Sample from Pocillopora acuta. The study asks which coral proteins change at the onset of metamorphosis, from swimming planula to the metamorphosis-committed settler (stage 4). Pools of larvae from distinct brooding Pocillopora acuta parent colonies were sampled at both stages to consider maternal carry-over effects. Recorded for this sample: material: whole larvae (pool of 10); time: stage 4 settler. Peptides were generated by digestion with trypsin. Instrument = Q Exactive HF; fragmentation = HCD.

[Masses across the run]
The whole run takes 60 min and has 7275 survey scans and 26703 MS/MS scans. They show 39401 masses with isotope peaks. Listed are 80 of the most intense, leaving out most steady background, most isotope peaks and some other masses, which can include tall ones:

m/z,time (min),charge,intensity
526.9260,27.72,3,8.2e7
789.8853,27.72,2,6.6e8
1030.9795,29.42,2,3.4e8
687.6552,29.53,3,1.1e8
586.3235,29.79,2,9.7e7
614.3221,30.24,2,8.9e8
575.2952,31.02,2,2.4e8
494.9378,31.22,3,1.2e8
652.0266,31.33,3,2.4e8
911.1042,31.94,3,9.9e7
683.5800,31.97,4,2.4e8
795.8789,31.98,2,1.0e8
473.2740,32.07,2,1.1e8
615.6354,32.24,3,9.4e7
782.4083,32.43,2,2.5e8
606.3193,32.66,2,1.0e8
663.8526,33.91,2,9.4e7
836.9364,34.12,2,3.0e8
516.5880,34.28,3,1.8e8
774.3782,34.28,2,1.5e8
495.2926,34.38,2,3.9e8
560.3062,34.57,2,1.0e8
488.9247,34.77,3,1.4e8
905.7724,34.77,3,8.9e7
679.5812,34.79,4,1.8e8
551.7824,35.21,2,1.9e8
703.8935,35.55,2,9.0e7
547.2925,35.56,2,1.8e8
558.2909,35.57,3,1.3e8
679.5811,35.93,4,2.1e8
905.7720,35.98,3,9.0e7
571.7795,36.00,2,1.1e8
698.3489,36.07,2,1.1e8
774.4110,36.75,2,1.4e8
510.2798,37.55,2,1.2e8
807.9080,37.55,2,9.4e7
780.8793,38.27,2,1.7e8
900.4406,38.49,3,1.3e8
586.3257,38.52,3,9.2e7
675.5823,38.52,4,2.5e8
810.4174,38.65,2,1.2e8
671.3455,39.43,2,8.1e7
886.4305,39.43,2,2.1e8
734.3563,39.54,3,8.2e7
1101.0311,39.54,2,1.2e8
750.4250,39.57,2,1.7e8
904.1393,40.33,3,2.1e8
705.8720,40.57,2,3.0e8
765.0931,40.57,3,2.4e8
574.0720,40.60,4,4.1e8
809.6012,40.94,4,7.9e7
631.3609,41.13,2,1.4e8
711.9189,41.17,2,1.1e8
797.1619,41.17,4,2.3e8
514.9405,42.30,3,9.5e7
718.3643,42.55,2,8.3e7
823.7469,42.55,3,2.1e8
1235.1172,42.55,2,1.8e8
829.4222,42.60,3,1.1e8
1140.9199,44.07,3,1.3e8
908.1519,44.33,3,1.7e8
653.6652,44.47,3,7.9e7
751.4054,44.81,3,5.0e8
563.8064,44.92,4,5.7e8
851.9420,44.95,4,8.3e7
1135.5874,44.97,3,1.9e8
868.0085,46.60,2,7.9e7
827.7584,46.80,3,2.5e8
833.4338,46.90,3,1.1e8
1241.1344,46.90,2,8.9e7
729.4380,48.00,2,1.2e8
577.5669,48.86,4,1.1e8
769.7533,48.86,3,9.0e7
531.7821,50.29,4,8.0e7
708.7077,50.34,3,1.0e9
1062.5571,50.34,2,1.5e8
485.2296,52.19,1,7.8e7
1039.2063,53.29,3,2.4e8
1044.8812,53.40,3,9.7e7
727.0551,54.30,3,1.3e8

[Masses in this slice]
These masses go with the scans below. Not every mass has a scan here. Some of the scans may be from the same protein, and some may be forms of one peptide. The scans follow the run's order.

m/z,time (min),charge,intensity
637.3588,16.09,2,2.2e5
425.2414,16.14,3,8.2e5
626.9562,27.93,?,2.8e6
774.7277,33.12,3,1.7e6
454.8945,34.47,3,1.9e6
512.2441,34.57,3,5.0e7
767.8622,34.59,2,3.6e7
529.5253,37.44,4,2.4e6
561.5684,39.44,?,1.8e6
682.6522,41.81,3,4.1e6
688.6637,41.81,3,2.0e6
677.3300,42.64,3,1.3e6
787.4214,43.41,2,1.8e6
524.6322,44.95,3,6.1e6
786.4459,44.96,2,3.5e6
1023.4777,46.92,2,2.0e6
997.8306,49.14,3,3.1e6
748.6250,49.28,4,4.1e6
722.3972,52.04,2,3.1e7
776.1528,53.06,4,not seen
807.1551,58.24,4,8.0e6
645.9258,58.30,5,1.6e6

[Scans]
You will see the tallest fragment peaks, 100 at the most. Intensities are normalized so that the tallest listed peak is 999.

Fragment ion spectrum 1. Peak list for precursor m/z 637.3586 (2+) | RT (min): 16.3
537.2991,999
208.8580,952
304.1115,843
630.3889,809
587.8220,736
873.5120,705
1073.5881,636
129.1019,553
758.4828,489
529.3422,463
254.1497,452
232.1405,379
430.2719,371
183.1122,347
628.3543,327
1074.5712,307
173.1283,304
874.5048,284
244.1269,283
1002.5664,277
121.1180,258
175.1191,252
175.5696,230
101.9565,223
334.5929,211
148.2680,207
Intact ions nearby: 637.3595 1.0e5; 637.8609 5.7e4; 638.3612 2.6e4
Peaks accounted for:
| m/z | ion |
|---|---|
| 173.1283 | a2 |
| 175.1191 | y1 |
| 183.1122 | b2-H2O |
| 232.1405 | y2 |
| 244.1269 | int. DK |
| 254.1497 | b3-H2O |
| 430.2719 | y4 |
| 529.3422 | y5 |
| 537.2991 | y10++ |
| 587.8220 | y11++ |
| 628.3543 | precursor-H2O++ |
| 630.3889 | y6 |
| 758.4828 | y7 |
| 873.5120 | y8 |
| 1002.5664 | y9 |
| 1073.5881 | y10 |
Sequence: VTAEDKTVVVGR [99%]
Source protein: a variant or close relative of Choloylglycine hydrolase/NAAA C-terminal domain-containing protein (PMEA_00025238, A0AAU9XLW7, Pocillopora meandrina)

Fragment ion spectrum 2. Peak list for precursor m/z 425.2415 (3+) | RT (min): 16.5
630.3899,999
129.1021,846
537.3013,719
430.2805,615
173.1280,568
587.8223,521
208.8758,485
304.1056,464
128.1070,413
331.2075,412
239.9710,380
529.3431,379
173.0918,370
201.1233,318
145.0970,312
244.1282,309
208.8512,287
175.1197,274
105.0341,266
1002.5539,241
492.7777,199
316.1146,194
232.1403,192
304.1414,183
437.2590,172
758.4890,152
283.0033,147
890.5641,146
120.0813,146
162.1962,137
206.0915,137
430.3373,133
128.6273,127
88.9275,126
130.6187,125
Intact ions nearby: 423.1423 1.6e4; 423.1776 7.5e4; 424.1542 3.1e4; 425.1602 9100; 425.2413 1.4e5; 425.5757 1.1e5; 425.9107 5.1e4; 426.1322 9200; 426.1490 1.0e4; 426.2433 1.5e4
The same neutral mass as scan 1, in a different charge state and at about the same time. Shared peaks include scan 1's y2, y4, y5, y6, y7, y9, y10++ and y11++.
Peaks accounted for:
| m/z | ion |
|---|---|
| 145.0970 | int. TA-CO |
| 173.0918 | int. TA |
| 173.1280 | a2 |
| 175.1197 | y1 |
| 201.1233 | b2 |
| 232.1403 | y2 |
| 244.1282 | int. DK |
| 316.1146 | int. AED |
| 331.2075 | y3 |
| 430.2805 | y4 |
| 437.2590 | y8++ |
| 492.7777 | y9-H2O++ |
| 529.3431 | y5 |
| 537.3013 | y10++ |
| 587.8223 | y11++ |
| 630.3899 | y6 |
| 758.4890 | y7 |
| 1002.5539 | y9 |
Sequence: VTAEDKTVVVGR [99%]
Source protein: a variant or close relative of Choloylglycine hydrolase/NAAA C-terminal domain-containing protein (PMEA_00025238, A0AAU9XLW7, Pocillopora meandrina)

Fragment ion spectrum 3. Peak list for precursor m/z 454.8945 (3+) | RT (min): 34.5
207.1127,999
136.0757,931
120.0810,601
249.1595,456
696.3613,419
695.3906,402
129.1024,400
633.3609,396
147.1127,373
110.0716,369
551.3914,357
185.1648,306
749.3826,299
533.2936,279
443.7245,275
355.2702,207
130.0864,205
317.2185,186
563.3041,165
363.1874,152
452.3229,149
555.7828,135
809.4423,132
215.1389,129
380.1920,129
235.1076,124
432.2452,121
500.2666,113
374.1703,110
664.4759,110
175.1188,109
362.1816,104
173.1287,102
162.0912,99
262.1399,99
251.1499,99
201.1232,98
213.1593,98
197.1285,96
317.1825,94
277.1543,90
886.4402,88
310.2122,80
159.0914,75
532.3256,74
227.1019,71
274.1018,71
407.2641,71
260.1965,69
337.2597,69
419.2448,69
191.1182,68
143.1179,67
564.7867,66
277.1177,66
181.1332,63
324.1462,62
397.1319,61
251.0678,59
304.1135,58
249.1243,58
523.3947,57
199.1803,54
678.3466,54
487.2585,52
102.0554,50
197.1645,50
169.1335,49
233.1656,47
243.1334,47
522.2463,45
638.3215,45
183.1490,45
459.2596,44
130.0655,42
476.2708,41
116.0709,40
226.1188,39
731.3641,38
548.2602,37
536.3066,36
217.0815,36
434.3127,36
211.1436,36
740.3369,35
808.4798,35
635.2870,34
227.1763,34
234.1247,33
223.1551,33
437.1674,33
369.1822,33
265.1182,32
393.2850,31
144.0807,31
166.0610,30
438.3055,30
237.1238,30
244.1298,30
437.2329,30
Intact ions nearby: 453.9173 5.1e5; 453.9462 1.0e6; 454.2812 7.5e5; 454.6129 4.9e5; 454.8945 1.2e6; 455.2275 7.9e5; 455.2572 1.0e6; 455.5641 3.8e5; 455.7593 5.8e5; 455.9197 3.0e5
Peaks accounted for:
| m/z | ion |
|---|---|
| 102.0554 | imm E |
| 110.0716 | imm H |
| 120.0810 | imm F |
| 129.1024 | y1-H2O |
| 130.0864 | y1-NH3 |
| 147.1127 | y1 |
| 159.0914 | imm W |
| 207.1127 | a2 |
| 235.1076 | b2 |
| 244.1298 | y2-H2O |
| 262.1399 | y2 |
| 362.1816 | int. ELH-H2O |
| 363.1874 | y3 |
| 380.1920 | int. ELH |
| 437.2329 | int. LHW |
| 443.7245 | y7++ |
| 476.2708 | y4 |
| 500.2666 | y8++ |
| 555.7828 | y9-H2O++ |
| 563.3041 | y5 |
| 564.7867 | y9++ |
| 638.3215 | y10++ |
| 749.3826 | y6 |
| 886.4402 | y7 |
Sequence: SFELHWSITDK [99%]
Source protein: a variant or close relative of Choloylglycine hydrolase/NAAA C-terminal domain-containing protein (PMEA_00025238, A0AAU9XLW7, Pocillopora meandrina)

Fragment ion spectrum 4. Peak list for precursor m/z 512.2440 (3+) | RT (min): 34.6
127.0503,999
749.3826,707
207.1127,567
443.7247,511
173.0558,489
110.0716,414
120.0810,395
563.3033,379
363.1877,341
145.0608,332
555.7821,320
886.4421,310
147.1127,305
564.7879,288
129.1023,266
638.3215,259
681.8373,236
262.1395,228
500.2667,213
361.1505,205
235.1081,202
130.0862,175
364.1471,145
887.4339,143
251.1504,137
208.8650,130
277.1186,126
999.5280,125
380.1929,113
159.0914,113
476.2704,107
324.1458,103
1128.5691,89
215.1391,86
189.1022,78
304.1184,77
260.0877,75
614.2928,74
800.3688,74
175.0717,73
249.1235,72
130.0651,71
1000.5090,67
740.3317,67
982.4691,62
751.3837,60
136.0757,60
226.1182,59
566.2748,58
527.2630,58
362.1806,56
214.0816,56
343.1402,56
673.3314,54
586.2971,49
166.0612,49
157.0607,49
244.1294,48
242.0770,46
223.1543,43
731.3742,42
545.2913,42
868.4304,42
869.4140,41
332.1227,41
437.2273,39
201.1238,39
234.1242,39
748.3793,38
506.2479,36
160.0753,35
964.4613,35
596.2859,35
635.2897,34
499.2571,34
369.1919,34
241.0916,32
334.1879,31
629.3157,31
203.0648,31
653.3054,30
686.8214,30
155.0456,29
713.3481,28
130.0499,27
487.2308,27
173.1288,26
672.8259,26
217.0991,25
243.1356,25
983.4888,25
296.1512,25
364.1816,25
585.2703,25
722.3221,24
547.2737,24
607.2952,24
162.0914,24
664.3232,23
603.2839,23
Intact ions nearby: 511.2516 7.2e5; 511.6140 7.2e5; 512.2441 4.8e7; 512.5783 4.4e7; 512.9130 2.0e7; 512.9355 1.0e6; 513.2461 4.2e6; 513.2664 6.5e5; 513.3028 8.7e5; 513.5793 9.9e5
Against scan 3, the neutral mass is about 172.05 Da heavier. Shared peaks include scan 3's y4, y5, y6, y7, y7++, y8++, y9++ and y10++.
Peaks accounted for:
| m/z | ion |
|---|---|
| 110.0716 | imm H |
| 120.0810 | imm F |
| 129.1023 | y1-H2O |
| 130.0862 | y1-NH3 |
| 145.0608 | a2 |
| 147.1127 | y1 |
| 155.0456 | b2-H2O |
| 159.0914 | imm W |
| 173.0558 | b2 |
| 173.1288 | int. SI-CO |
| 175.0717 | int. DS-CO |
| 201.1238 | int. SI |
| 203.0648 | int. DS |
| 207.1127 | int. SF-CO |
| 215.1391 | int. IT |
| 217.0991 | int. SF-H2O |
| 223.1543 | int. LH-CO |
| 235.1081 | int. SF |
| 242.0770 | b3-H2O |
| 243.1356 | int. EL |
| 244.1294 | y2-H2O |
| 249.1235 | int. FE-CO |
| 251.1504 | int. LH |
| 260.0877 | b3 |
| 262.1395 | y2 |
| 277.1186 | int. FE |
| 296.1512 | int. HW-CO |
| 324.1458 | int. HW |
| 362.1806 | int. ELH-H2O |
| 363.1877 | y3 |
| 380.1929 | int. ELH |
| 437.2273 | int. LHW |
| 443.7247 | y7++ |
| 476.2704 | y4 |
| 500.2667 | y8++ |
| 527.2630 | int. FELH |
| 545.2913 | y5-H2O |
| 555.7821 | y9-H2O++ |
| 563.3033 | y5 |
| 564.7879 | y9++ |
| 566.2748 | int. ELHW |
| 629.3157 | y10-H2O++ |
| 638.3215 | y10++ |
| 673.3314 | y11-NH3++ |
| 681.8373 | y11++ |
| 731.3742 | y6-H2O |
| 749.3826 | y6 |
| 868.4304 | y7-H2O |
| 869.4140 | y7-NH3 |
| 886.4421 | y7 |
| 999.5280 | y8 |
| 1128.5691 | y9 |
Sequence: GDSFELHWSITDK [99%]
Source protein: a variant or close relative of Choloylglycine hydrolase/NAAA C-terminal domain-containing protein (PMEA_00025238, A0AAU9XLW7, Pocillopora meandrina)

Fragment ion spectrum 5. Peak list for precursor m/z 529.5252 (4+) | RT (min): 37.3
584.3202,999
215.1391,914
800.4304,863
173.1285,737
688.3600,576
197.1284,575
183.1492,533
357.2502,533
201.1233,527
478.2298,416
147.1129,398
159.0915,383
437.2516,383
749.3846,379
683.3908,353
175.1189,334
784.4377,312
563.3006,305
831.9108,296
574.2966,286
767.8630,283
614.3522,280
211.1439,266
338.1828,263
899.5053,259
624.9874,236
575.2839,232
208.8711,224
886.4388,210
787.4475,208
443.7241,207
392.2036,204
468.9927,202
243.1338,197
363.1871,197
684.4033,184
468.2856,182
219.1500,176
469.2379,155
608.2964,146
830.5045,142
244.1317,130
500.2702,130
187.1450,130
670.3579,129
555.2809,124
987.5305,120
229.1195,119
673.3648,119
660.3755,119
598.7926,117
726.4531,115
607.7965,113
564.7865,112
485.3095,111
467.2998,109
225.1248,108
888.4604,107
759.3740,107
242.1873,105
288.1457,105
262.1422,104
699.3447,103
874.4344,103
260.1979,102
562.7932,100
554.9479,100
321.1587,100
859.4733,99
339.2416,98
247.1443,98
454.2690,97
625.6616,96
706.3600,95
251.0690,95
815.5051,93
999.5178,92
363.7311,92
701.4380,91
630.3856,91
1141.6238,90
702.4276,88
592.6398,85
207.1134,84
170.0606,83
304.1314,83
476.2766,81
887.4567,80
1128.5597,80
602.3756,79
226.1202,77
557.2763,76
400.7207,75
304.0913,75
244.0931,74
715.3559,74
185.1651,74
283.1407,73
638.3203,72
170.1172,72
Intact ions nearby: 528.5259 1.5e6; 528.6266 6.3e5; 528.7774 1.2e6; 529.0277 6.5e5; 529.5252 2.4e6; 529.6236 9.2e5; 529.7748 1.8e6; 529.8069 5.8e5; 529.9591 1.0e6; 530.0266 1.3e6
Compared with scan 4, the neutral mass is about 580.36 Da heavier. Shared peaks include that scan's y6, y7, y7++, y8, y8++, y9, y9++ and y10++.
Peaks accounted for:
| m/z | ion |
|---|---|
| 147.1129 | y1 |
| 159.0915 | imm W |
| 215.1391 | a2 |
| 225.1248 | b2-H2O |
| 243.1338 | b2 |
| 244.1317 | y2-H2O |
| 262.1422 | y2 |
| 339.2416 | int. PLK |
| 363.1871 | y3 |
| 443.7241 | y7++ |
| 468.9927 | y16++++ |
| 476.2766 | y4 |
| 500.2702 | y8++ |
| 554.9479 | y14+++ |
| 555.2809 | y14+++ M+1 |
| 563.3006 | y5 |
| 564.7865 | y9++ |
| 592.6398 | y15+++ |
| 624.9874 | y16+++ |
| 638.3203 | y10++ |
| 749.3846 | y6 |
| 767.8630 | y13++ |
| 831.9108 | y14++ |
| 886.4388 | y7 |
| 888.4604 | y15++ |
| 987.5305 | b9 |
| 999.5178 | y8 |
| 1128.5597 | y9 |
Sequence: ELPLKGDSFELHWSITDK [99%]
Source protein: a variant or close relative of Choloylglycine hydrolase/NAAA C-terminal domain-containing protein (PMEA_00025238, A0AAU9XLW7, Pocillopora meandrina)

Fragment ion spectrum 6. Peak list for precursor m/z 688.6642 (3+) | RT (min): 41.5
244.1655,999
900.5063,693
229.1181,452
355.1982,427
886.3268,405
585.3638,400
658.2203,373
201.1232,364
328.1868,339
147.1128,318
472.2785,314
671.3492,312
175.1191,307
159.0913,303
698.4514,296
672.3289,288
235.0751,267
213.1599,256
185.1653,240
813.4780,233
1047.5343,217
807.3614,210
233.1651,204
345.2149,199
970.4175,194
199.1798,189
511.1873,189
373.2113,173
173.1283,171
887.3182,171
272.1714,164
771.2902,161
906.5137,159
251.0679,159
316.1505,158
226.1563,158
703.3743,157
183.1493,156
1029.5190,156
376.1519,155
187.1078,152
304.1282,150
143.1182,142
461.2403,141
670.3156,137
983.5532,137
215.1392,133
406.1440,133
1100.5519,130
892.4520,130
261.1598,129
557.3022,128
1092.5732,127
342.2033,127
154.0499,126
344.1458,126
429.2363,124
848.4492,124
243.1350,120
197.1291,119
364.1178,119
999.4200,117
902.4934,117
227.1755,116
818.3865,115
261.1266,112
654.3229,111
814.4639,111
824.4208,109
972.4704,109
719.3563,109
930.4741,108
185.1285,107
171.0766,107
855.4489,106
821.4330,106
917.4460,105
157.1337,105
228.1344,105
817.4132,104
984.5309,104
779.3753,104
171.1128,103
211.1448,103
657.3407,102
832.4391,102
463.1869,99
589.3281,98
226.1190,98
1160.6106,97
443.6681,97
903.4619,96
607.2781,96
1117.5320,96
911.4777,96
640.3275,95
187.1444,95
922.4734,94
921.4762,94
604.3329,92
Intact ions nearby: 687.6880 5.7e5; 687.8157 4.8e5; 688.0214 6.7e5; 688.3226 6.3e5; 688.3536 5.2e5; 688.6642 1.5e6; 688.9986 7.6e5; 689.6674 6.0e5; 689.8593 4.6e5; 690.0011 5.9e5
Peaks accounted for:
| m/z | ion |
|---|---|
| 147.1128 | y1 |
| 171.0766 | b2-CH4SO |
| 187.1078 | y3++ |
| 226.1563 | y2-H2O |
| 235.0751 | b2 |
| 244.1655 | y2 |
| 328.1868 | int. VVE |
| 342.2033 | int. IDL |
| 355.1982 | y3-H2O |
| 364.1178 | b3 |
| 373.2113 | y3 |
| 376.1519 | int. M[+15.9949]ID |
| 472.2785 | y4 |
| 511.1873 | b4 |
| 658.2203 | b5 |
| 886.3268 | b7 |
| 999.4200 | b8 |
Sequence: SM[+15.9949]EFM[+15.9949]IDLMSYIVVEPK [95%]
Source protein: a variant or close relative of Choloylglycine hydrolase/NAAA C-terminal domain-containing protein (PMEA_00025238, A0AAU9XLW7, Pocillopora meandrina)

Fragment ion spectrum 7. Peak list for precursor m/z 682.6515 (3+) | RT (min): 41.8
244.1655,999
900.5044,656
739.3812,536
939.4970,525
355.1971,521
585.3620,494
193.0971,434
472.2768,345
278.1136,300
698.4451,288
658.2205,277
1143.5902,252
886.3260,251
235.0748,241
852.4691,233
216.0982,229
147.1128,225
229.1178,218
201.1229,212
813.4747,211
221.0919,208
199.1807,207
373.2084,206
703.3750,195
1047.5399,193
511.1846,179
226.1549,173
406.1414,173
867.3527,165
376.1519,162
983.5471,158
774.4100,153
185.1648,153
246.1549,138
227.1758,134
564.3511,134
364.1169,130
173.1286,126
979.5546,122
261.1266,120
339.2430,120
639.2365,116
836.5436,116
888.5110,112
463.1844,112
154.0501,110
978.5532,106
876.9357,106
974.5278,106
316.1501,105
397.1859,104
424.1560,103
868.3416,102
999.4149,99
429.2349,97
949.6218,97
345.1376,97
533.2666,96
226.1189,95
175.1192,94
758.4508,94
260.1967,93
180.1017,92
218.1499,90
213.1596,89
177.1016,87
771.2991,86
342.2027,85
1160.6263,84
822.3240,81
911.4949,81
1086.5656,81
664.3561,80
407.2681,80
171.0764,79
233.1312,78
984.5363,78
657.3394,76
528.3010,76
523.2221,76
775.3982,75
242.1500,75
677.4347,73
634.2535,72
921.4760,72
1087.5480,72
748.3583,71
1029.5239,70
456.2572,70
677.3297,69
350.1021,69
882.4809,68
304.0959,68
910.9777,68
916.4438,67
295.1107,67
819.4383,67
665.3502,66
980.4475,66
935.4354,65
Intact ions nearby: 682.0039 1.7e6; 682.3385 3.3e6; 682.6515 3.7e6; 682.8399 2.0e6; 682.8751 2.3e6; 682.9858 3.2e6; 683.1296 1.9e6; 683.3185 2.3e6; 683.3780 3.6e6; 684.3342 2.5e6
Peaks accounted for:
| m/z | ion |
|---|---|
| 147.1128 | y1 |
| 171.0764 | b2-CH4SO |
| 226.1549 | y2-H2O |
| 235.0748 | b2 |
| 244.1655 | y2 |
| 316.1501 | int. SDI |
| 342.2027 | int. IDL |
| 350.1021 | int. M[+15.9949]SD |
| 355.1971 | y3-H2O |
| 364.1169 | b3 |
| 373.2084 | y3 |
| 376.1519 | int. DLM[+15.9949] |
| 406.1414 | int. EYM-H2O |
| 424.1560 | int. EYM |
| 429.2349 | int. SDII |
| 463.1844 | b4-CH4SO |
| 472.2768 | y4 |
| 523.2221 | int. YMID |
| 585.3620 | y5 |
| 658.2205 | b5 |
| 698.4451 | y6 |
| 771.2991 | b6 |
| 813.4747 | y7 |
| 886.3260 | b7 |
| 900.5044 | y8 |
| 983.5471 | y9-CH4SO |
| 999.4149 | b8 |
| 1029.5239 | y9-H2O |
| 1047.5399 | y9 |
| 1143.5902 | y10-NH3 |
| 1160.6263 | y10 |
Sequence: SM[+15.9949]EYMIDLM[+15.9949]SDIIVEPK [95%]
Source protein: a variant or close relative of Choloylglycine hydrolase/NAAA C-terminal domain-containing protein (PMEA_00025238, A0AAU9XLW7, Pocillopora meandrina)
Probably co-isolated: ILPIDDHVAVSIAGLTADAR, 3+, precursor 683.04. Ions: y1 175.1192, b2 227.1758, y2 246.1549, y5 533.2666, y7 703.3750, y8 774.4100, b9 974.5278

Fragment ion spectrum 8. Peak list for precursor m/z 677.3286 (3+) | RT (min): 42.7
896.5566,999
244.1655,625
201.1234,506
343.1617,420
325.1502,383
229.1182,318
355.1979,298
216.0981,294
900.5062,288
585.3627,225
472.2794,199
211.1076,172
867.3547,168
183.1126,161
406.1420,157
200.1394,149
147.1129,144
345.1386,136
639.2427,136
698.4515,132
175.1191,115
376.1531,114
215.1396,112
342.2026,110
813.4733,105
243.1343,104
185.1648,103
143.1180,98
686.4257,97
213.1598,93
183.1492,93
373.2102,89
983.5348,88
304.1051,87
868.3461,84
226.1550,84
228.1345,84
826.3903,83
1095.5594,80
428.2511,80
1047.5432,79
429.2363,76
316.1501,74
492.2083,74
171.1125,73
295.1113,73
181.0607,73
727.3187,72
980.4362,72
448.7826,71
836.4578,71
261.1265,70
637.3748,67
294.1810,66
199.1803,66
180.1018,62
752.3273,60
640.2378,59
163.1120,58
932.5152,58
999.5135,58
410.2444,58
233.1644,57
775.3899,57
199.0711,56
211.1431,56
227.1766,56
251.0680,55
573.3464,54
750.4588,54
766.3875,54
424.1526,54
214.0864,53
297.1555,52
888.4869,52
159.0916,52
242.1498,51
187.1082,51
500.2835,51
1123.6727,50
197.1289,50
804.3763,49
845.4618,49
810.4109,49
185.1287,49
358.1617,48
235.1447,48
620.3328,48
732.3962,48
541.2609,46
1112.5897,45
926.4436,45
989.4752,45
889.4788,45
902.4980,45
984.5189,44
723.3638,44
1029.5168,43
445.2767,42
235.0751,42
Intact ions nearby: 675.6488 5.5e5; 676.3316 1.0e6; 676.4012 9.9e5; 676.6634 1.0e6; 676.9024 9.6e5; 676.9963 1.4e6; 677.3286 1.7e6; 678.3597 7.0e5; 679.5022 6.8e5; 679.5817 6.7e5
Against scan 7, this peptide measures about 15.97 Da lighter. Shared peaks include scan 7's y2, y3, y4, y5, y6, y7, y8 and y9.
Peaks accounted for:
| m/z | ion |
|---|---|
| 147.1129 | y1 |
| 187.1082 | y3++ |
| 226.1550 | y2-H2O |
| 244.1655 | y2 |
| 316.1501 | int. SDI |
| 342.2026 | int. IDL |
| 355.1979 | y3-H2O |
| 373.2102 | y3 |
| 376.1531 | int. DLM[+15.9949] |
| 406.1420 | int. MEY-H2O |
| 424.1526 | int. MEY |
| 429.2363 | int. SDII |
| 472.2794 | y4 |
| 585.3627 | y5 |
| 698.4515 | y6 |
| 813.4733 | y7 |
| 900.5062 | y8 |
| 1047.5432 | y9 |
Sequence: SMEYMIDLM[+15.9949]SDIIVEPK [65%] or SM[+15.9949]EYMIDLMSDIIVEPK [20%]
The doubt is over which residue is modified.
Source protein: a variant or close relative of Choloylglycine hydrolase/NAAA C-terminal domain-containing protein (PMEA_00025238, A0AAU9XLW7, Pocillopora meandrina)

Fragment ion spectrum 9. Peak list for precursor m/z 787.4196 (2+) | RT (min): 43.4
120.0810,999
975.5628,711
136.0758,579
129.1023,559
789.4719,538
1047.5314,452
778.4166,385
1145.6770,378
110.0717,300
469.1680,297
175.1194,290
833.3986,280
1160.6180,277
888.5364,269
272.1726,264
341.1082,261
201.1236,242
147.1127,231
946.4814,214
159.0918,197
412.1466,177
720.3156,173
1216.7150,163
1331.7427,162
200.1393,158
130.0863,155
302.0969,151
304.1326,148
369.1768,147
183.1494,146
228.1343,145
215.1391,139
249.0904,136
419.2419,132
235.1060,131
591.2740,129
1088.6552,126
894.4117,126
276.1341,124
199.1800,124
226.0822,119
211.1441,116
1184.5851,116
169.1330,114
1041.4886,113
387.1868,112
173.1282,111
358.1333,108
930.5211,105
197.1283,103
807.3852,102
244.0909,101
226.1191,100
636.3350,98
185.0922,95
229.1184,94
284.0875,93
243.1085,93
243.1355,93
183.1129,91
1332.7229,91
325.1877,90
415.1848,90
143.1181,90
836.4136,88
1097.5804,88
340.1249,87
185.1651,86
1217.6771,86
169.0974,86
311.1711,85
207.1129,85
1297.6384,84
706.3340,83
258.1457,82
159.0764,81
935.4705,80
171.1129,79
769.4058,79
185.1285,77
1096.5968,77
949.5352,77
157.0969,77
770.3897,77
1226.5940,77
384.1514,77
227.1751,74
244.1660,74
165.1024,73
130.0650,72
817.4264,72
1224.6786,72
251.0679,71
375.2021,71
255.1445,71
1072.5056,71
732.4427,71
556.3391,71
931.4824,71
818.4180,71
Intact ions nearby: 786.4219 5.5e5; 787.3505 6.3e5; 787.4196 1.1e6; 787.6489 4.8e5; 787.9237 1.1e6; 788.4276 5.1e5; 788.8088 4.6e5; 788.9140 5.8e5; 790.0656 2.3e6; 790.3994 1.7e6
Peaks accounted for:
| m/z | ion |
|---|---|
| 120.0810 | imm F |
| 175.1194 | y1 |
| 226.0822 | b2-NH3 |
| 243.1085 | b2 |
| 255.1445 | y2-NH3 |
| 258.1457 | int. GLS |
| 272.1726 | y2 |
| 340.1249 | b3-H2O |
| 341.1082 | b3-NH3 |
| 358.1333 | b3 |
| 412.1466 | b4-NH3 |
| 419.2419 | y3 |
| 469.1680 | b5-NH3 |
| 732.4427 | y6 |
| 778.4166 | precursor-H2O++ |
| 789.4719 | y7 |
| 888.5364 | y8 |
| 975.5628 | y9 |
| 1088.6552 | y10 |
| 1145.6770 | y11 |
| 1216.7150 | y12 |
| 1331.7427 | y13 |
Sequence: QNDAGLSVGSLLFPR [99%]
Source protein: a variant or close relative of Choloylglycine hydrolase/NAAA C-terminal domain-containing protein (PMEA_00025238, A0AAU9XLW7, Pocillopora meandrina)

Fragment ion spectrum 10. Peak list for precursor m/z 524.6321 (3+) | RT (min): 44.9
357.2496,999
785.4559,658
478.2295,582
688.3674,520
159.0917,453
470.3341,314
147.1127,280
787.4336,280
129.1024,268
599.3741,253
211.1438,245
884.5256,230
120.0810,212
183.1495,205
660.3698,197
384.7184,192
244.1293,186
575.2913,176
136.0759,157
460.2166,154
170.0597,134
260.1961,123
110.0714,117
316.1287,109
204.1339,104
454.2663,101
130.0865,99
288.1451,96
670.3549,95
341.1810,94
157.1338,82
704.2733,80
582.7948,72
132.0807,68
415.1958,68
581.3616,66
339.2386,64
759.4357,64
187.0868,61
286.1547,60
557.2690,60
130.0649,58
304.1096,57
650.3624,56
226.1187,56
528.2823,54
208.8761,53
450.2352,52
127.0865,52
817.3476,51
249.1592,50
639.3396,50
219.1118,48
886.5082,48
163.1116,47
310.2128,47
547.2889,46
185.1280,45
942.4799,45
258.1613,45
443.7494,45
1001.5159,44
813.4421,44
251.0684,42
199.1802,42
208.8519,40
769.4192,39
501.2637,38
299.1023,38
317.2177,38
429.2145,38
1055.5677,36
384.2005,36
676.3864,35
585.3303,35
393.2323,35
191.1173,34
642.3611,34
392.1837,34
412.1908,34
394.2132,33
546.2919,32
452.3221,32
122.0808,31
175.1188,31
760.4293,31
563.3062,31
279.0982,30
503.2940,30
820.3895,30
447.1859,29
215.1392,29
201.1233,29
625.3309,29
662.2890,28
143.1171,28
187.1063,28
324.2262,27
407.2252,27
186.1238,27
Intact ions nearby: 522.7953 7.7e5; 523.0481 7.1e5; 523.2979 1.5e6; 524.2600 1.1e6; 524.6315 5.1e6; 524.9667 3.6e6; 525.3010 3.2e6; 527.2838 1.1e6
Peaks accounted for:
| m/z | ion |
|---|---|
| 120.0810 | imm F |
| 129.1024 | y1-H2O |
| 130.0865 | y1-NH3 |
| 147.1127 | y1 |
| 159.0917 | imm W |
| 183.1495 | int. PL-CO |
| 211.1438 | int. PL |
| 226.1187 | b2-H2O |
| 244.1293 | b2 |
| 258.1613 | int. VW-CO |
| 260.1961 | y2 |
| 286.1547 | int. VW |
| 288.1451 | b5++ |
| 310.2128 | int. PLV |
| 316.1287 | int. WE |
| 324.2262 | int. LPL |
| 339.2386 | y3-H2O |
| 357.2496 | y3 |
| 384.7184 | y6-NH3++ |
| 393.2323 | y6++ |
| 415.1958 | int. VWE |
| 429.2145 | int. WEL |
| 447.1859 | int. DSFP |
| 450.2352 | a4 |
| 452.3221 | y4-H2O |
| 460.2166 | b4-H2O |
| 470.3341 | y4 |
| 478.2295 | b4 |
| 528.2823 | int. LVWE |
| 557.2690 | b5-H2O |
| 581.3616 | y5-H2O |
| 599.3741 | y5 |
| 625.3309 | int. PLVWE |
| 660.3698 | a6 |
| 670.3549 | b6-H2O |
| 688.3674 | b6 |
| 759.4357 | a7 |
| 769.4192 | b7-H2O |
| 785.4559 | y6 |
| 787.4336 | b7 |
| 884.5256 | y7 |
Sequence: KDSFPLVWELPLK [99%]
Source protein: a variant or close relative of Choloylglycine hydrolase/NAAA C-terminal domain-containing protein (PMEA_00025238, A0AAU9XLW7, Pocillopora meandrina)
Probably co-isolated: LAFAIIEHLSSELK, 3+, precursor 524.30. Ions: b2 185.1280, y5 563.3062, y6 676.3864, y7 813.4421, y9 1055.5677

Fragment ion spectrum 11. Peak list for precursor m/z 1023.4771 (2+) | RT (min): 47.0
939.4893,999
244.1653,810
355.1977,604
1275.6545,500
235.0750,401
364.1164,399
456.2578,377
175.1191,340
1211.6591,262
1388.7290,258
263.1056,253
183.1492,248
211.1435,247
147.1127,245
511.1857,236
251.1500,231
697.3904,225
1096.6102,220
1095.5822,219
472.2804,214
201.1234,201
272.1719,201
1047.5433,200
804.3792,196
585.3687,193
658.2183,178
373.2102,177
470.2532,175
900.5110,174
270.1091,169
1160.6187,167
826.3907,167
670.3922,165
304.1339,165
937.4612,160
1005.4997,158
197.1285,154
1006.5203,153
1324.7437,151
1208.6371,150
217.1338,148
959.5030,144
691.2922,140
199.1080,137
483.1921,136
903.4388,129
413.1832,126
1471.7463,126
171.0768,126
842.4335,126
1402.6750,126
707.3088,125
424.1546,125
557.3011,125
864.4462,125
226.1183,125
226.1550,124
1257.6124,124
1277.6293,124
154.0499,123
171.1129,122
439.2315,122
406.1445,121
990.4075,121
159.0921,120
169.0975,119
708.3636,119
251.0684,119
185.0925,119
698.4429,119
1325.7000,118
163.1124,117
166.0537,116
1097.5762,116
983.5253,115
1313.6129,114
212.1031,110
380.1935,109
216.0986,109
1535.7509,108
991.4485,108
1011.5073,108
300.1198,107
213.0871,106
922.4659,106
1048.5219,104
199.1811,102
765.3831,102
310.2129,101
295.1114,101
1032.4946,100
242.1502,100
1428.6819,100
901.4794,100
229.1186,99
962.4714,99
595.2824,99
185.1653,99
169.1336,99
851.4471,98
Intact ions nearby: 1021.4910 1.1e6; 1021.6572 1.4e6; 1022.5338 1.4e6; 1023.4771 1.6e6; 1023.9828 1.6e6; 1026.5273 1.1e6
Same neutral mass as scan 7, in a different charge state, but 5 min later. The peaks in common include scan 7's y2, y3, y4, y5, y6, y8, y9 and y10.
Peaks accounted for:
| m/z | ion |
|---|---|
| 147.1127 | y1 |
| 171.0768 | b2-CH4SO |
| 226.1550 | y2-H2O |
| 235.0750 | b2 |
| 244.1653 | y2 |
| 300.1198 | b3-CH4SO |
| 355.1977 | y3-H2O |
| 364.1164 | b3 |
| 373.2102 | y3 |
| 406.1445 | int. EYM-H2O |
| 424.1546 | int. EYM |
| 472.2804 | y4 |
| 585.3687 | y5 |
| 658.2183 | b5 |
| 698.4429 | y6 |
| 707.3088 | b6-CH4SO |
| 900.5110 | y8 |
| 1047.5433 | y9 |
| 1160.6187 | y10 |
| 1211.6591 | y11-CH4SO |
| 1275.6545 | y11 |
| 1324.7437 | y12-CH4SO |
| 1388.7290 | y12 |
Sequence: SM[+15.9949]EYMIDLM[+15.9949]SDIIVEPK [95%]
Source protein: a variant or close relative of Choloylglycine hydrolase/NAAA C-terminal domain-containing protein (PMEA_00025238, A0AAU9XLW7, Pocillopora meandrina)

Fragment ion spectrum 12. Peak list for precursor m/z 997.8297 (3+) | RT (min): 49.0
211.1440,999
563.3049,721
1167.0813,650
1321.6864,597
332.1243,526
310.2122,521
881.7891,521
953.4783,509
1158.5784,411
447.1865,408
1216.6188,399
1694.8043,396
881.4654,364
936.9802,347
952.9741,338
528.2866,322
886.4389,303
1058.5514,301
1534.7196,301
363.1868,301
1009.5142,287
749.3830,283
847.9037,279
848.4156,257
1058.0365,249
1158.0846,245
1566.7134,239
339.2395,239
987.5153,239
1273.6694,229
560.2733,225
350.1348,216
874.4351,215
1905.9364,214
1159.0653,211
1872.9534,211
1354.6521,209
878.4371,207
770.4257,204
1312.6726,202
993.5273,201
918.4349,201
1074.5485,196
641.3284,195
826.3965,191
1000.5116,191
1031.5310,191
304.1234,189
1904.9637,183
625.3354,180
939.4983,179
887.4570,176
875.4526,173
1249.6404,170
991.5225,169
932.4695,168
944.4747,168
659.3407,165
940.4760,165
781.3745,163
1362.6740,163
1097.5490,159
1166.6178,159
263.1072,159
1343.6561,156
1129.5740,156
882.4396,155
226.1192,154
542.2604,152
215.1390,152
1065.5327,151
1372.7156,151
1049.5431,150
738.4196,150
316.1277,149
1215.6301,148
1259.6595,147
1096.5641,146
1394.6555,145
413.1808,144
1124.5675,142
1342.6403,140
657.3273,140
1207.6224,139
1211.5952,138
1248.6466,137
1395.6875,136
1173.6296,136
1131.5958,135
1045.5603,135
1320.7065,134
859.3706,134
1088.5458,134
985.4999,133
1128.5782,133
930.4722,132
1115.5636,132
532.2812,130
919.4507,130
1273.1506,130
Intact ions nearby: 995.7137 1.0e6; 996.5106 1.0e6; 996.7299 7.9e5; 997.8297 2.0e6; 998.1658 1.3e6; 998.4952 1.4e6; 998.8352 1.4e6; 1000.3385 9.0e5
Peaks accounted for:
| m/z | ion |
|---|---|
| 310.2122 | int. PLV |
| 332.1243 | b3-H2O |
| 339.2395 | int. PLK |
| 350.1348 | b3 |
| 363.1868 | y3 |
| 447.1865 | b4 |
| 528.2866 | int. LVWE |
| 532.2812 | a5 |
| 542.2604 | b5-H2O |
| 560.2733 | b5 |
| 563.3049 | y5 |
| 625.3354 | int. PLVWE |
| 641.3284 | b6-H2O |
| 659.3407 | b6 |
| 738.4196 | int. PLVWEL |
| 781.3745 | y6 |
| 847.9037 | y14++ |
| 918.4349 | y7 |
| 944.4747 | y16-NH3++ |
| 952.9741 | y16++ |
| 953.4783 | y16++ M+1 |
| 1000.5116 | y17-H2O++ |
| 1009.5142 | y17++ |
| 1031.5310 | y8 |
| 1065.5327 | y18-NH3++ |
| 1097.5490 | b19-NH3++ |
| 1158.0846 | y19-H2O++ |
| 1158.5784 | y19-NH3++ |
| 1167.0813 | y19++ |
| 1207.6224 | y20-H2O++ |
| 1216.6188 | y20++ |
| 1273.1506 | y21++ |
| 1312.6726 | y22-H2O++ |
| 1321.6864 | y22++ |
| 1394.6555 | y11 |
| 1566.7134 | y13 |
| 1694.8043 | y14 |
| 1904.9637 | y16 |
Sequence: DSFPLVWELPLKGDSFELHW[+31.9898]SITDK [65%] or DSFPLVW[+31.9898]ELPLKGDSFELHWSITDK [15%]
The doubt is over which residue is modified.
Source protein: a variant or close relative of Choloylglycine hydrolase/NAAA C-terminal domain-containing protein (PMEA_00025238, A0AAU9XLW7, Pocillopora meandrina), if the peptide is right

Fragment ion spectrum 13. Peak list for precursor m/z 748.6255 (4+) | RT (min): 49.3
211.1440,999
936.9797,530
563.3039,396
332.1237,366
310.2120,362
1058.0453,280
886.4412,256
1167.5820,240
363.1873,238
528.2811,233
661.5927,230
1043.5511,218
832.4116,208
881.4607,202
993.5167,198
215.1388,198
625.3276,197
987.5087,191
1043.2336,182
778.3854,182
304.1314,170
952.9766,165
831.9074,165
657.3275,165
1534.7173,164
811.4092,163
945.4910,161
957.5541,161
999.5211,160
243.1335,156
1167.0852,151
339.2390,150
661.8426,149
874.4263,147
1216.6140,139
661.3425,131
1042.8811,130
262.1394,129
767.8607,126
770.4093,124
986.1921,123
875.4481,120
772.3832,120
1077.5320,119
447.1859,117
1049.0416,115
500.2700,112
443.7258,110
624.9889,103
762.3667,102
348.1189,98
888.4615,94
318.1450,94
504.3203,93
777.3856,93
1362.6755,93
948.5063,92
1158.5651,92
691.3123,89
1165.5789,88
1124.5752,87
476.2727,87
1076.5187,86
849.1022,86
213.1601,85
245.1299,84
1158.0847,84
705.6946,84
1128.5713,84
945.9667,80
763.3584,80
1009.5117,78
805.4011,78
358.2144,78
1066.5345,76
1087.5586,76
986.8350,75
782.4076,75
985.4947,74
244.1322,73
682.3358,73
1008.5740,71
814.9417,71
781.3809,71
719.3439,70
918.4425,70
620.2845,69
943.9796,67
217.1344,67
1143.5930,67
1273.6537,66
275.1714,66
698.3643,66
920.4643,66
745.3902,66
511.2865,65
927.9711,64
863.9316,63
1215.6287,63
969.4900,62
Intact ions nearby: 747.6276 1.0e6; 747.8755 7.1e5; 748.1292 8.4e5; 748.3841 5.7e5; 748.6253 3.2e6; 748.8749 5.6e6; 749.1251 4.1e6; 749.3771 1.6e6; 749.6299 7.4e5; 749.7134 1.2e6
Against scan 5, this peptide measures about 876.40 Da heavier. Recurring here: scan 5's y7++, y8, y8++, y9, y13++, y14++, y15++ and y16+++.
Peaks accounted for:
| m/z | ion |
|---|---|
| 244.1322 | y2-H2O |
| 262.1394 | y2 |
| 310.2120 | int. PLV |
| 332.1237 | b3-H2O |
| 339.2390 | int. PLK |
| 358.2144 | int. FPL |
| 363.1873 | y3 |
| 443.7258 | y7++ |
| 447.1859 | b4 |
| 476.2727 | y4 |
| 500.2700 | y8++ |
| 511.2865 | int. PLKGD |
| 528.2811 | int. PLVW[+31.9898] |
| 563.3039 | y5 |
| 624.9889 | y16+++ |
| 625.3276 | y16+++ M+1 |
| 657.3275 | int. PLVW[+31.9898]E |
| 661.3425 | y22++++ |
| 661.5927 | y22++++ M+1 |
| 661.8426 | y22++++ M+2 |
| 705.6946 | y18+++ |
| 767.8607 | y13++ |
| 770.4093 | int. PLVW[+31.9898]EL |
| 778.3854 | y19+++ |
| 811.4092 | y20+++ |
| 831.9074 | y14++ |
| 832.4116 | y14++ M+1 |
| 849.1022 | y21+++ |
| 881.4607 | y22+++ |
| 886.4412 | y7 |
| 888.4615 | y15++ |
| 927.9711 | y16-H2O++ |
| 936.9797 | y16++ |
| 993.5167 | y17++ |
| 999.5211 | y8 |
| 1049.0416 | y18-H2O++ |
| 1058.0453 | y18++ |
| 1128.5713 | y9 |
| 1158.0847 | y19-H2O++ |
| 1158.5651 | y19-NH3++ |
| 1167.0852 | y19++ |
| 1167.5820 | y19++ M+1 |
| 1216.6140 | y20++ |
| 1362.6755 | y11 |
| 1534.7173 | y13 |
Sequence: DSFPLVW[+31.9898]ELPLKGDSFELHWSITDK [90%]
Source protein: a variant or close relative of Choloylglycine hydrolase/NAAA C-terminal domain-containing protein (PMEA_00025238, A0AAU9XLW7, Pocillopora meandrina)

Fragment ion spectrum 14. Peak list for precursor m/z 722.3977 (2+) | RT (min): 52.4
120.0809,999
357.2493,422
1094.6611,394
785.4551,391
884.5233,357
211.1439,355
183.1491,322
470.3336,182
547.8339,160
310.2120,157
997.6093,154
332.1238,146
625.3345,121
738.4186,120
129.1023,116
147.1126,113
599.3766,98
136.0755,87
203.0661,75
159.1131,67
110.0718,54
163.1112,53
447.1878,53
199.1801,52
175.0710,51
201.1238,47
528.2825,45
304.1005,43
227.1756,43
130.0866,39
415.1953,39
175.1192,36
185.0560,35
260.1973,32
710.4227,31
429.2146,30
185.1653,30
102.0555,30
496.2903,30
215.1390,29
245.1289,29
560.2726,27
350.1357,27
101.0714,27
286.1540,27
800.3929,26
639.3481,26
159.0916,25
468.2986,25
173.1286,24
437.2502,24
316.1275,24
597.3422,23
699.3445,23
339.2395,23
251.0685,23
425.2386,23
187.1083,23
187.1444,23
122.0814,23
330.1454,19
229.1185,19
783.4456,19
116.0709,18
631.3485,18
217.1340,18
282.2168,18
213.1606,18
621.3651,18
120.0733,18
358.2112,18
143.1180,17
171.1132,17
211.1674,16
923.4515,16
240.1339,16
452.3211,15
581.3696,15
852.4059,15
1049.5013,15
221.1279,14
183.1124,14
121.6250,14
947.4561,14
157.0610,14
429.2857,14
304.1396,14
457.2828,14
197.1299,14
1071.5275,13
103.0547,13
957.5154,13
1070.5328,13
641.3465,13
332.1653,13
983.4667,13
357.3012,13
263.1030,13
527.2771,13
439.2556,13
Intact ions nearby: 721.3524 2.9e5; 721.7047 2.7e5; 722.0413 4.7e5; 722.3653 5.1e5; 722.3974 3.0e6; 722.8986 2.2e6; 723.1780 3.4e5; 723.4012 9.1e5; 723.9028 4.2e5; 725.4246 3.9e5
Compared with scan 10, this peptide measures about 128.09 Da lighter. Shared peaks include that scan's y1, y2, y3, y4, y5, y6 and y7. Moved by the same mass: that scan's b4 to 350.1357 (b3 here), b6 to 560.2726 (b5 here).
Peaks accounted for:
| m/z | ion |
|---|---|
| 102.0555 | imm E |
| 120.0809 | imm F |
| 129.1023 | y1-H2O |
| 130.0866 | y1-NH3 |
| 147.1126 | y1 |
| 159.0916 | imm W |
| 175.0710 | a2 |
| 183.1491 | int. PL-CO |
| 185.0560 | b2-H2O |
| 185.1653 | int. LV-CO |
| 203.0661 | b2 |
| 211.1439 | int. PL |
| 213.1606 | int. LV |
| 217.1340 | int. FP-CO |
| 245.1289 | int. FP |
| 260.1973 | y2 |
| 286.1540 | int. VW |
| 310.2120 | int. PLV |
| 316.1275 | int. WE |
| 332.1238 | b3-H2O |
| 339.2395 | y3-H2O |
| 350.1357 | b3 |
| 357.2493 | y3 |
| 358.2112 | int. FPL |
| 415.1953 | int. VWE |
| 429.2146 | int. WEL |
| 447.1878 | b4 |
| 452.3211 | y4-H2O |
| 457.2828 | int. FPLV |
| 470.3336 | y4 |
| 496.2903 | int. PLVW |
| 528.2825 | int. LVWE |
| 547.8339 | y9++ |
| 560.2726 | b5 |
| 581.3696 | y5-H2O |
| 599.3766 | y5 |
| 621.3651 | y10++ |
| 625.3345 | int. PLVWE |
| 738.4186 | int. PLVWEL |
| 785.4551 | y6 |
| 884.5233 | y7 |
| 997.6093 | y8 |
| 1094.6611 | y9 |
Sequence: DSFPLVWELPLK [99%]
Source protein: a variant or close relative of Choloylglycine hydrolase/NAAA C-terminal domain-containing protein (PMEA_00025238, A0AAU9XLW7, Pocillopora meandrina)

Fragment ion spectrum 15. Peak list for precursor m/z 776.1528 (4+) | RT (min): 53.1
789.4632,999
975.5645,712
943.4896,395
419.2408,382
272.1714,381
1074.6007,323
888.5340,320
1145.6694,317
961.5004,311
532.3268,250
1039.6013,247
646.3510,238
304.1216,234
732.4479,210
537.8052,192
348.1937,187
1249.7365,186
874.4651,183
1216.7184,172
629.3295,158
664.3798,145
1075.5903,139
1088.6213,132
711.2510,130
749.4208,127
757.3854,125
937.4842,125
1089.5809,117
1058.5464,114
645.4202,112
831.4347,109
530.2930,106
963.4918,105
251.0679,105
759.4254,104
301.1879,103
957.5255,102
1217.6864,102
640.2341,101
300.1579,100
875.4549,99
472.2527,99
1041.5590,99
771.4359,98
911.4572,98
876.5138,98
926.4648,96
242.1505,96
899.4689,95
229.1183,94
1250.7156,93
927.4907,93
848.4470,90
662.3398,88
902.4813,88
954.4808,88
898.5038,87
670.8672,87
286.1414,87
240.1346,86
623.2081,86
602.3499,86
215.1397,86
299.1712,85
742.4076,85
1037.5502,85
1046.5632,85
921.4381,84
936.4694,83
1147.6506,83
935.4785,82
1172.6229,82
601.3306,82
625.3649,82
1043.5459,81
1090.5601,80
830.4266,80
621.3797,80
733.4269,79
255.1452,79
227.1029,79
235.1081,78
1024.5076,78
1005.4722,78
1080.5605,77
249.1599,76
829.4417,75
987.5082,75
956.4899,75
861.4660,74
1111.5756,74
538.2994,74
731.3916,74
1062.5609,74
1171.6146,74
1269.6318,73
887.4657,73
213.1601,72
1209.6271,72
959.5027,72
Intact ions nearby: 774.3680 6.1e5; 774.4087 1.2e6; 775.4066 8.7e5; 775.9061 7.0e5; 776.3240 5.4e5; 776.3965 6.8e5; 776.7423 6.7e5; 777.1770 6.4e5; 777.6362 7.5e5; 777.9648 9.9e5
Relative to scan 9, this peptide measures about 1527.76 Da heavier. Shared peaks include that scan's y2, y3, y6, y7, y8, y9, y11 and y12.
Peaks accounted for:
| m/z | ion |
|---|---|
| 242.1505 | int. IAG |
| 255.1452 | y2-NH3 |
| 272.1714 | y2 |
| 286.1414 | int. GLD |
| 348.1937 | b3 |
| 419.2408 | y3 |
| 532.3268 | y4 |
| 645.4202 | y5 |
| 732.4479 | y6 |
| 789.4632 | y7 |
| 888.5340 | y8 |
| 937.4842 | y19++ |
| 975.5645 | y9 |
| 1145.6694 | y11 |
| 1216.7184 | y12 |
Sequence: IAYLNGLDSPIAGADGQNDAGLSVGSLLFPR [90%]
Source protein: a variant or close relative of Choloylglycine hydrolase/NAAA C-terminal domain-containing protein (PMEA_00025238, A0AAU9XLW7, Pocillopora meandrina)

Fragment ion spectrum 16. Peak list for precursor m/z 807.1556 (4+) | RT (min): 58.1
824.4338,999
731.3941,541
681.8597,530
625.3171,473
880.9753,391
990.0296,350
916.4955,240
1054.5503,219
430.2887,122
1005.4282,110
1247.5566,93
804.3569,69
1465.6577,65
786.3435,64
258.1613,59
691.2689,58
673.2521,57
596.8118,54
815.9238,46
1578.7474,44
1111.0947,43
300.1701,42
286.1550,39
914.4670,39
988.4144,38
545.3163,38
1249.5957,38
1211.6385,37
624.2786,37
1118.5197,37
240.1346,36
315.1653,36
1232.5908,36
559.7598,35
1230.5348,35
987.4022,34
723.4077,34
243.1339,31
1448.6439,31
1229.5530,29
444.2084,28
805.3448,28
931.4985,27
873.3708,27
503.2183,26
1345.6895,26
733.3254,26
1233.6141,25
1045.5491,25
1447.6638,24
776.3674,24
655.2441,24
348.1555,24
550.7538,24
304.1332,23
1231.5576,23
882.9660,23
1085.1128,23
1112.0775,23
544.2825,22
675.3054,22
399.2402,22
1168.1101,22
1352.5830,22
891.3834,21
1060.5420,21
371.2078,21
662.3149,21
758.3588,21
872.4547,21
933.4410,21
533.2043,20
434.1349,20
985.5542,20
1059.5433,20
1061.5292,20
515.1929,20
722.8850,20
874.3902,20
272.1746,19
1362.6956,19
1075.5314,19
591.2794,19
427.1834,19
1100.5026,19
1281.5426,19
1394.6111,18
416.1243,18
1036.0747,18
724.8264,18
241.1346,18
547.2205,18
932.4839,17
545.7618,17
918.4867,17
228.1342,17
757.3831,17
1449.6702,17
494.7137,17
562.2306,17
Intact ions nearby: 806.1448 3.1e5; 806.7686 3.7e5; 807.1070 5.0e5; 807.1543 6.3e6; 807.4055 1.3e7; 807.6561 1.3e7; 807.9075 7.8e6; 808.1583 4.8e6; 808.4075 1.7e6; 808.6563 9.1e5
Peaks accounted for:
| m/z | ion |
|---|---|
| 228.1342 | int. NL |
| 240.1346 | b2-H2O |
| 243.1339 | int. LE |
| 258.1613 | int. WV-CO |
| 272.1746 | int. IW-CO |
| 286.1550 | int. WV |
| 300.1701 | int. IW |
| 315.1653 | int. ISN |
| 348.1555 | int. EFA |
| 371.2078 | int. AIW |
| 399.2402 | int. IWV |
| 430.2887 | y3 |
| 434.1349 | int. C[+57.0215]DSA |
| 444.2084 | int. SNLE |
| 503.2183 | b9++ |
| 515.1929 | b4-H2O |
| 533.2043 | b4 |
| 545.3163 | y4 |
| 550.7538 | b10-H2O++ |
| 559.7598 | b10++ |
| 596.8118 | y10++ |
| 624.2786 | b11++ |
| 625.3171 | y11++ |
| 673.2521 | b6-H2O |
| 681.8597 | y12++ |
| 691.2689 | b6 |
| 722.8850 | y13-NH3++ |
| 724.8264 | b13-NH3++ |
| 731.3941 | y13++ |
| 733.3254 | b13++ |
| 786.3435 | b7-H2O |
| 804.3569 | b7 |
| 815.9238 | y14-NH3++ |
| 824.4338 | y14++ |
| 872.4547 | y15-NH3++ |
| 873.3708 | b8-H2O |
| 880.9753 | y15++ |
| 891.3834 | b8 |
| 914.4670 | y8-NH3 |
| 916.4955 | y16++ |
| 931.4985 | y8 |
| 988.4144 | b9-NH3 |
| 990.0296 | y17++ |
| 1005.4282 | b9 |
| 1045.5491 | y18-H2O++ |
| 1054.5503 | y18++ |
| 1060.5420 | y9-H2O |
| 1061.5292 | y9-NH3 |
| 1100.5026 | b10-H2O |
| 1111.0947 | y19++ |
| 1118.5197 | b10 |
| 1168.1101 | y20++ |
| 1211.6385 | y21++ |
| 1229.5530 | b11-H2O |
| 1230.5348 | b11-NH3 |
| 1232.5908 | y11-NH3 |
| 1247.5566 | b11 |
| 1345.6895 | y12-NH3 |
| 1362.6956 | y12 |
| 1394.6111 | b12 |
| 1447.6638 | b13-H2O |
| 1448.6439 | b13-NH3 |
| 1465.6577 | b13 |
| 1578.7474 | b14 |
Sequence: EKC[+57.0215]DSAISNLEFAIWVLGNFGTVEDVRR [99%]
Source protein: a variant or close relative of Choloylglycine hydrolase/NAAA C-terminal domain-containing protein (PMEA_00025238, A0AAU9XLW7, Pocillopora meandrina)

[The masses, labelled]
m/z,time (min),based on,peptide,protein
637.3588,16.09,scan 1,VTAEDKTVVVGR,a variant or close relative of Choloylglycine hydrolase/NAAA C-terminal domain-containing protein (A0AAU9XLW7)
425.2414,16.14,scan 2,VTAEDKTVVVGR,a variant or close relative of Choloylglycine hydrolase/NAAA C-terminal domain-containing protein (A0AAU9XLW7)
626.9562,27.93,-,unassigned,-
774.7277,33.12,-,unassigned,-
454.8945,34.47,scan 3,SFELHWSITDK,a variant or close relative of Choloylglycine hydrolase/NAAA C-terminal domain-containing protein (A0AAU9XLW7)
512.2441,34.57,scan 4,GDSFELHWSITDK,a variant or close relative of Choloylglycine hydrolase/NAAA C-terminal domain-containing protein (A0AAU9XLW7)
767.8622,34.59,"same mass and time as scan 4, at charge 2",GDSFELHWSITDK,a variant or close relative of Choloylglycine hydrolase/NAAA C-terminal domain-containing protein (A0AAU9XLW7)
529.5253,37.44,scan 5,ELPLKGDSFELHWSITDK,a variant or close relative of Choloylglycine hydrolase/NAAA C-terminal domain-containing protein (A0AAU9XLW7)
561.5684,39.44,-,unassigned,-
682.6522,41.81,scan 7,SM[+15.9949]EYMIDLM[+15.9949]SDIIVEPK,a variant or close relative of Choloylglycine hydrolase/NAAA C-terminal domain-containing protein (A0AAU9XLW7)
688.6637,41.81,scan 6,SM[+15.9949]EFM[+15.9949]IDLMSYIVVEPK,a variant or close relative of Choloylglycine hydrolase/NAAA C-terminal domain-containing protein (A0AAU9XLW7)
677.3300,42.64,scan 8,SMEYMIDLM[+15.9949]SDIIVEPK (site uncertain),a variant or close relative of Choloylglycine hydrolase/NAAA C-terminal domain-containing protein (A0AAU9XLW7)
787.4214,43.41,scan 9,QNDAGLSVGSLLFPR,a variant or close relative of Choloylglycine hydrolase/NAAA C-terminal domain-containing protein (A0AAU9XLW7)
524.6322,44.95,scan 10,KDSFPLVWELPLK,a variant or close relative of Choloylglycine hydrolase/NAAA C-terminal domain-containing protein (A0AAU9XLW7)
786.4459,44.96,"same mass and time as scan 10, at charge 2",KDSFPLVWELPLK,a variant or close relative of Choloylglycine hydrolase/NAAA C-terminal domain-containing protein (A0AAU9XLW7)
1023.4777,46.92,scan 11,SM[+15.9949]EYMIDLM[+15.9949]SDIIVEPK,a variant or close relative of Choloylglycine hydrolase/NAAA C-terminal domain-containing protein (A0AAU9XLW7)
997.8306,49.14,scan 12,DSFPLVWELPLKGDSFELHW[+31.9898]SITDK (uncertain),"a variant or close relative of Choloylglycine hydrolase/NAAA C-terminal domain-containing protein (A0AAU9XLW7), if the peptide is right"
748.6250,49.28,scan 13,DSFPLVW[+31.9898]ELPLKGDSFELHWSITDK,a variant or close relative of Choloylglycine hydrolase/NAAA C-terminal domain-containing protein (A0AAU9XLW7)
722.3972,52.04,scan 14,DSFPLVWELPLK,a variant or close relative of Choloylglycine hydrolase/NAAA C-terminal domain-containing protein (A0AAU9XLW7)
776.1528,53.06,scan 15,IAYLNGLDSPIAGADGQNDAGLSVGSLLFPR,a variant or close relative of Choloylglycine hydrolase/NAAA C-terminal domain-containing protein (A0AAU9XLW7)
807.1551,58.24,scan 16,EKC[+57.0215]DSAISNLEFAIWVLGNFGTVEDVRR,a variant or close relative of Choloylglycine hydrolase/NAAA C-terminal domain-containing protein (A0AAU9XLW7)
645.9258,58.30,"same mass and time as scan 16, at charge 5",EKC[+57.0215]DSAISNLEFAIWVLGNFGTVEDVRR,a variant or close relative of Choloylglycine hydrolase/NAAA C-terminal domain-containing protein (A0AAU9XLW7)

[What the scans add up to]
- Scans 1, 2, 3, 4, 5, 6, 7, 8, 9, 10, 11, 13, 14, 15 and 16: 12 peptides of Choloylglycine hydrolase/NAAA C-terminal domain-containing protein (PMEA_00025238, A0AAU9XLW7, Pocillopora meandrina) or of its close relatives. Scan 12 may belong here too.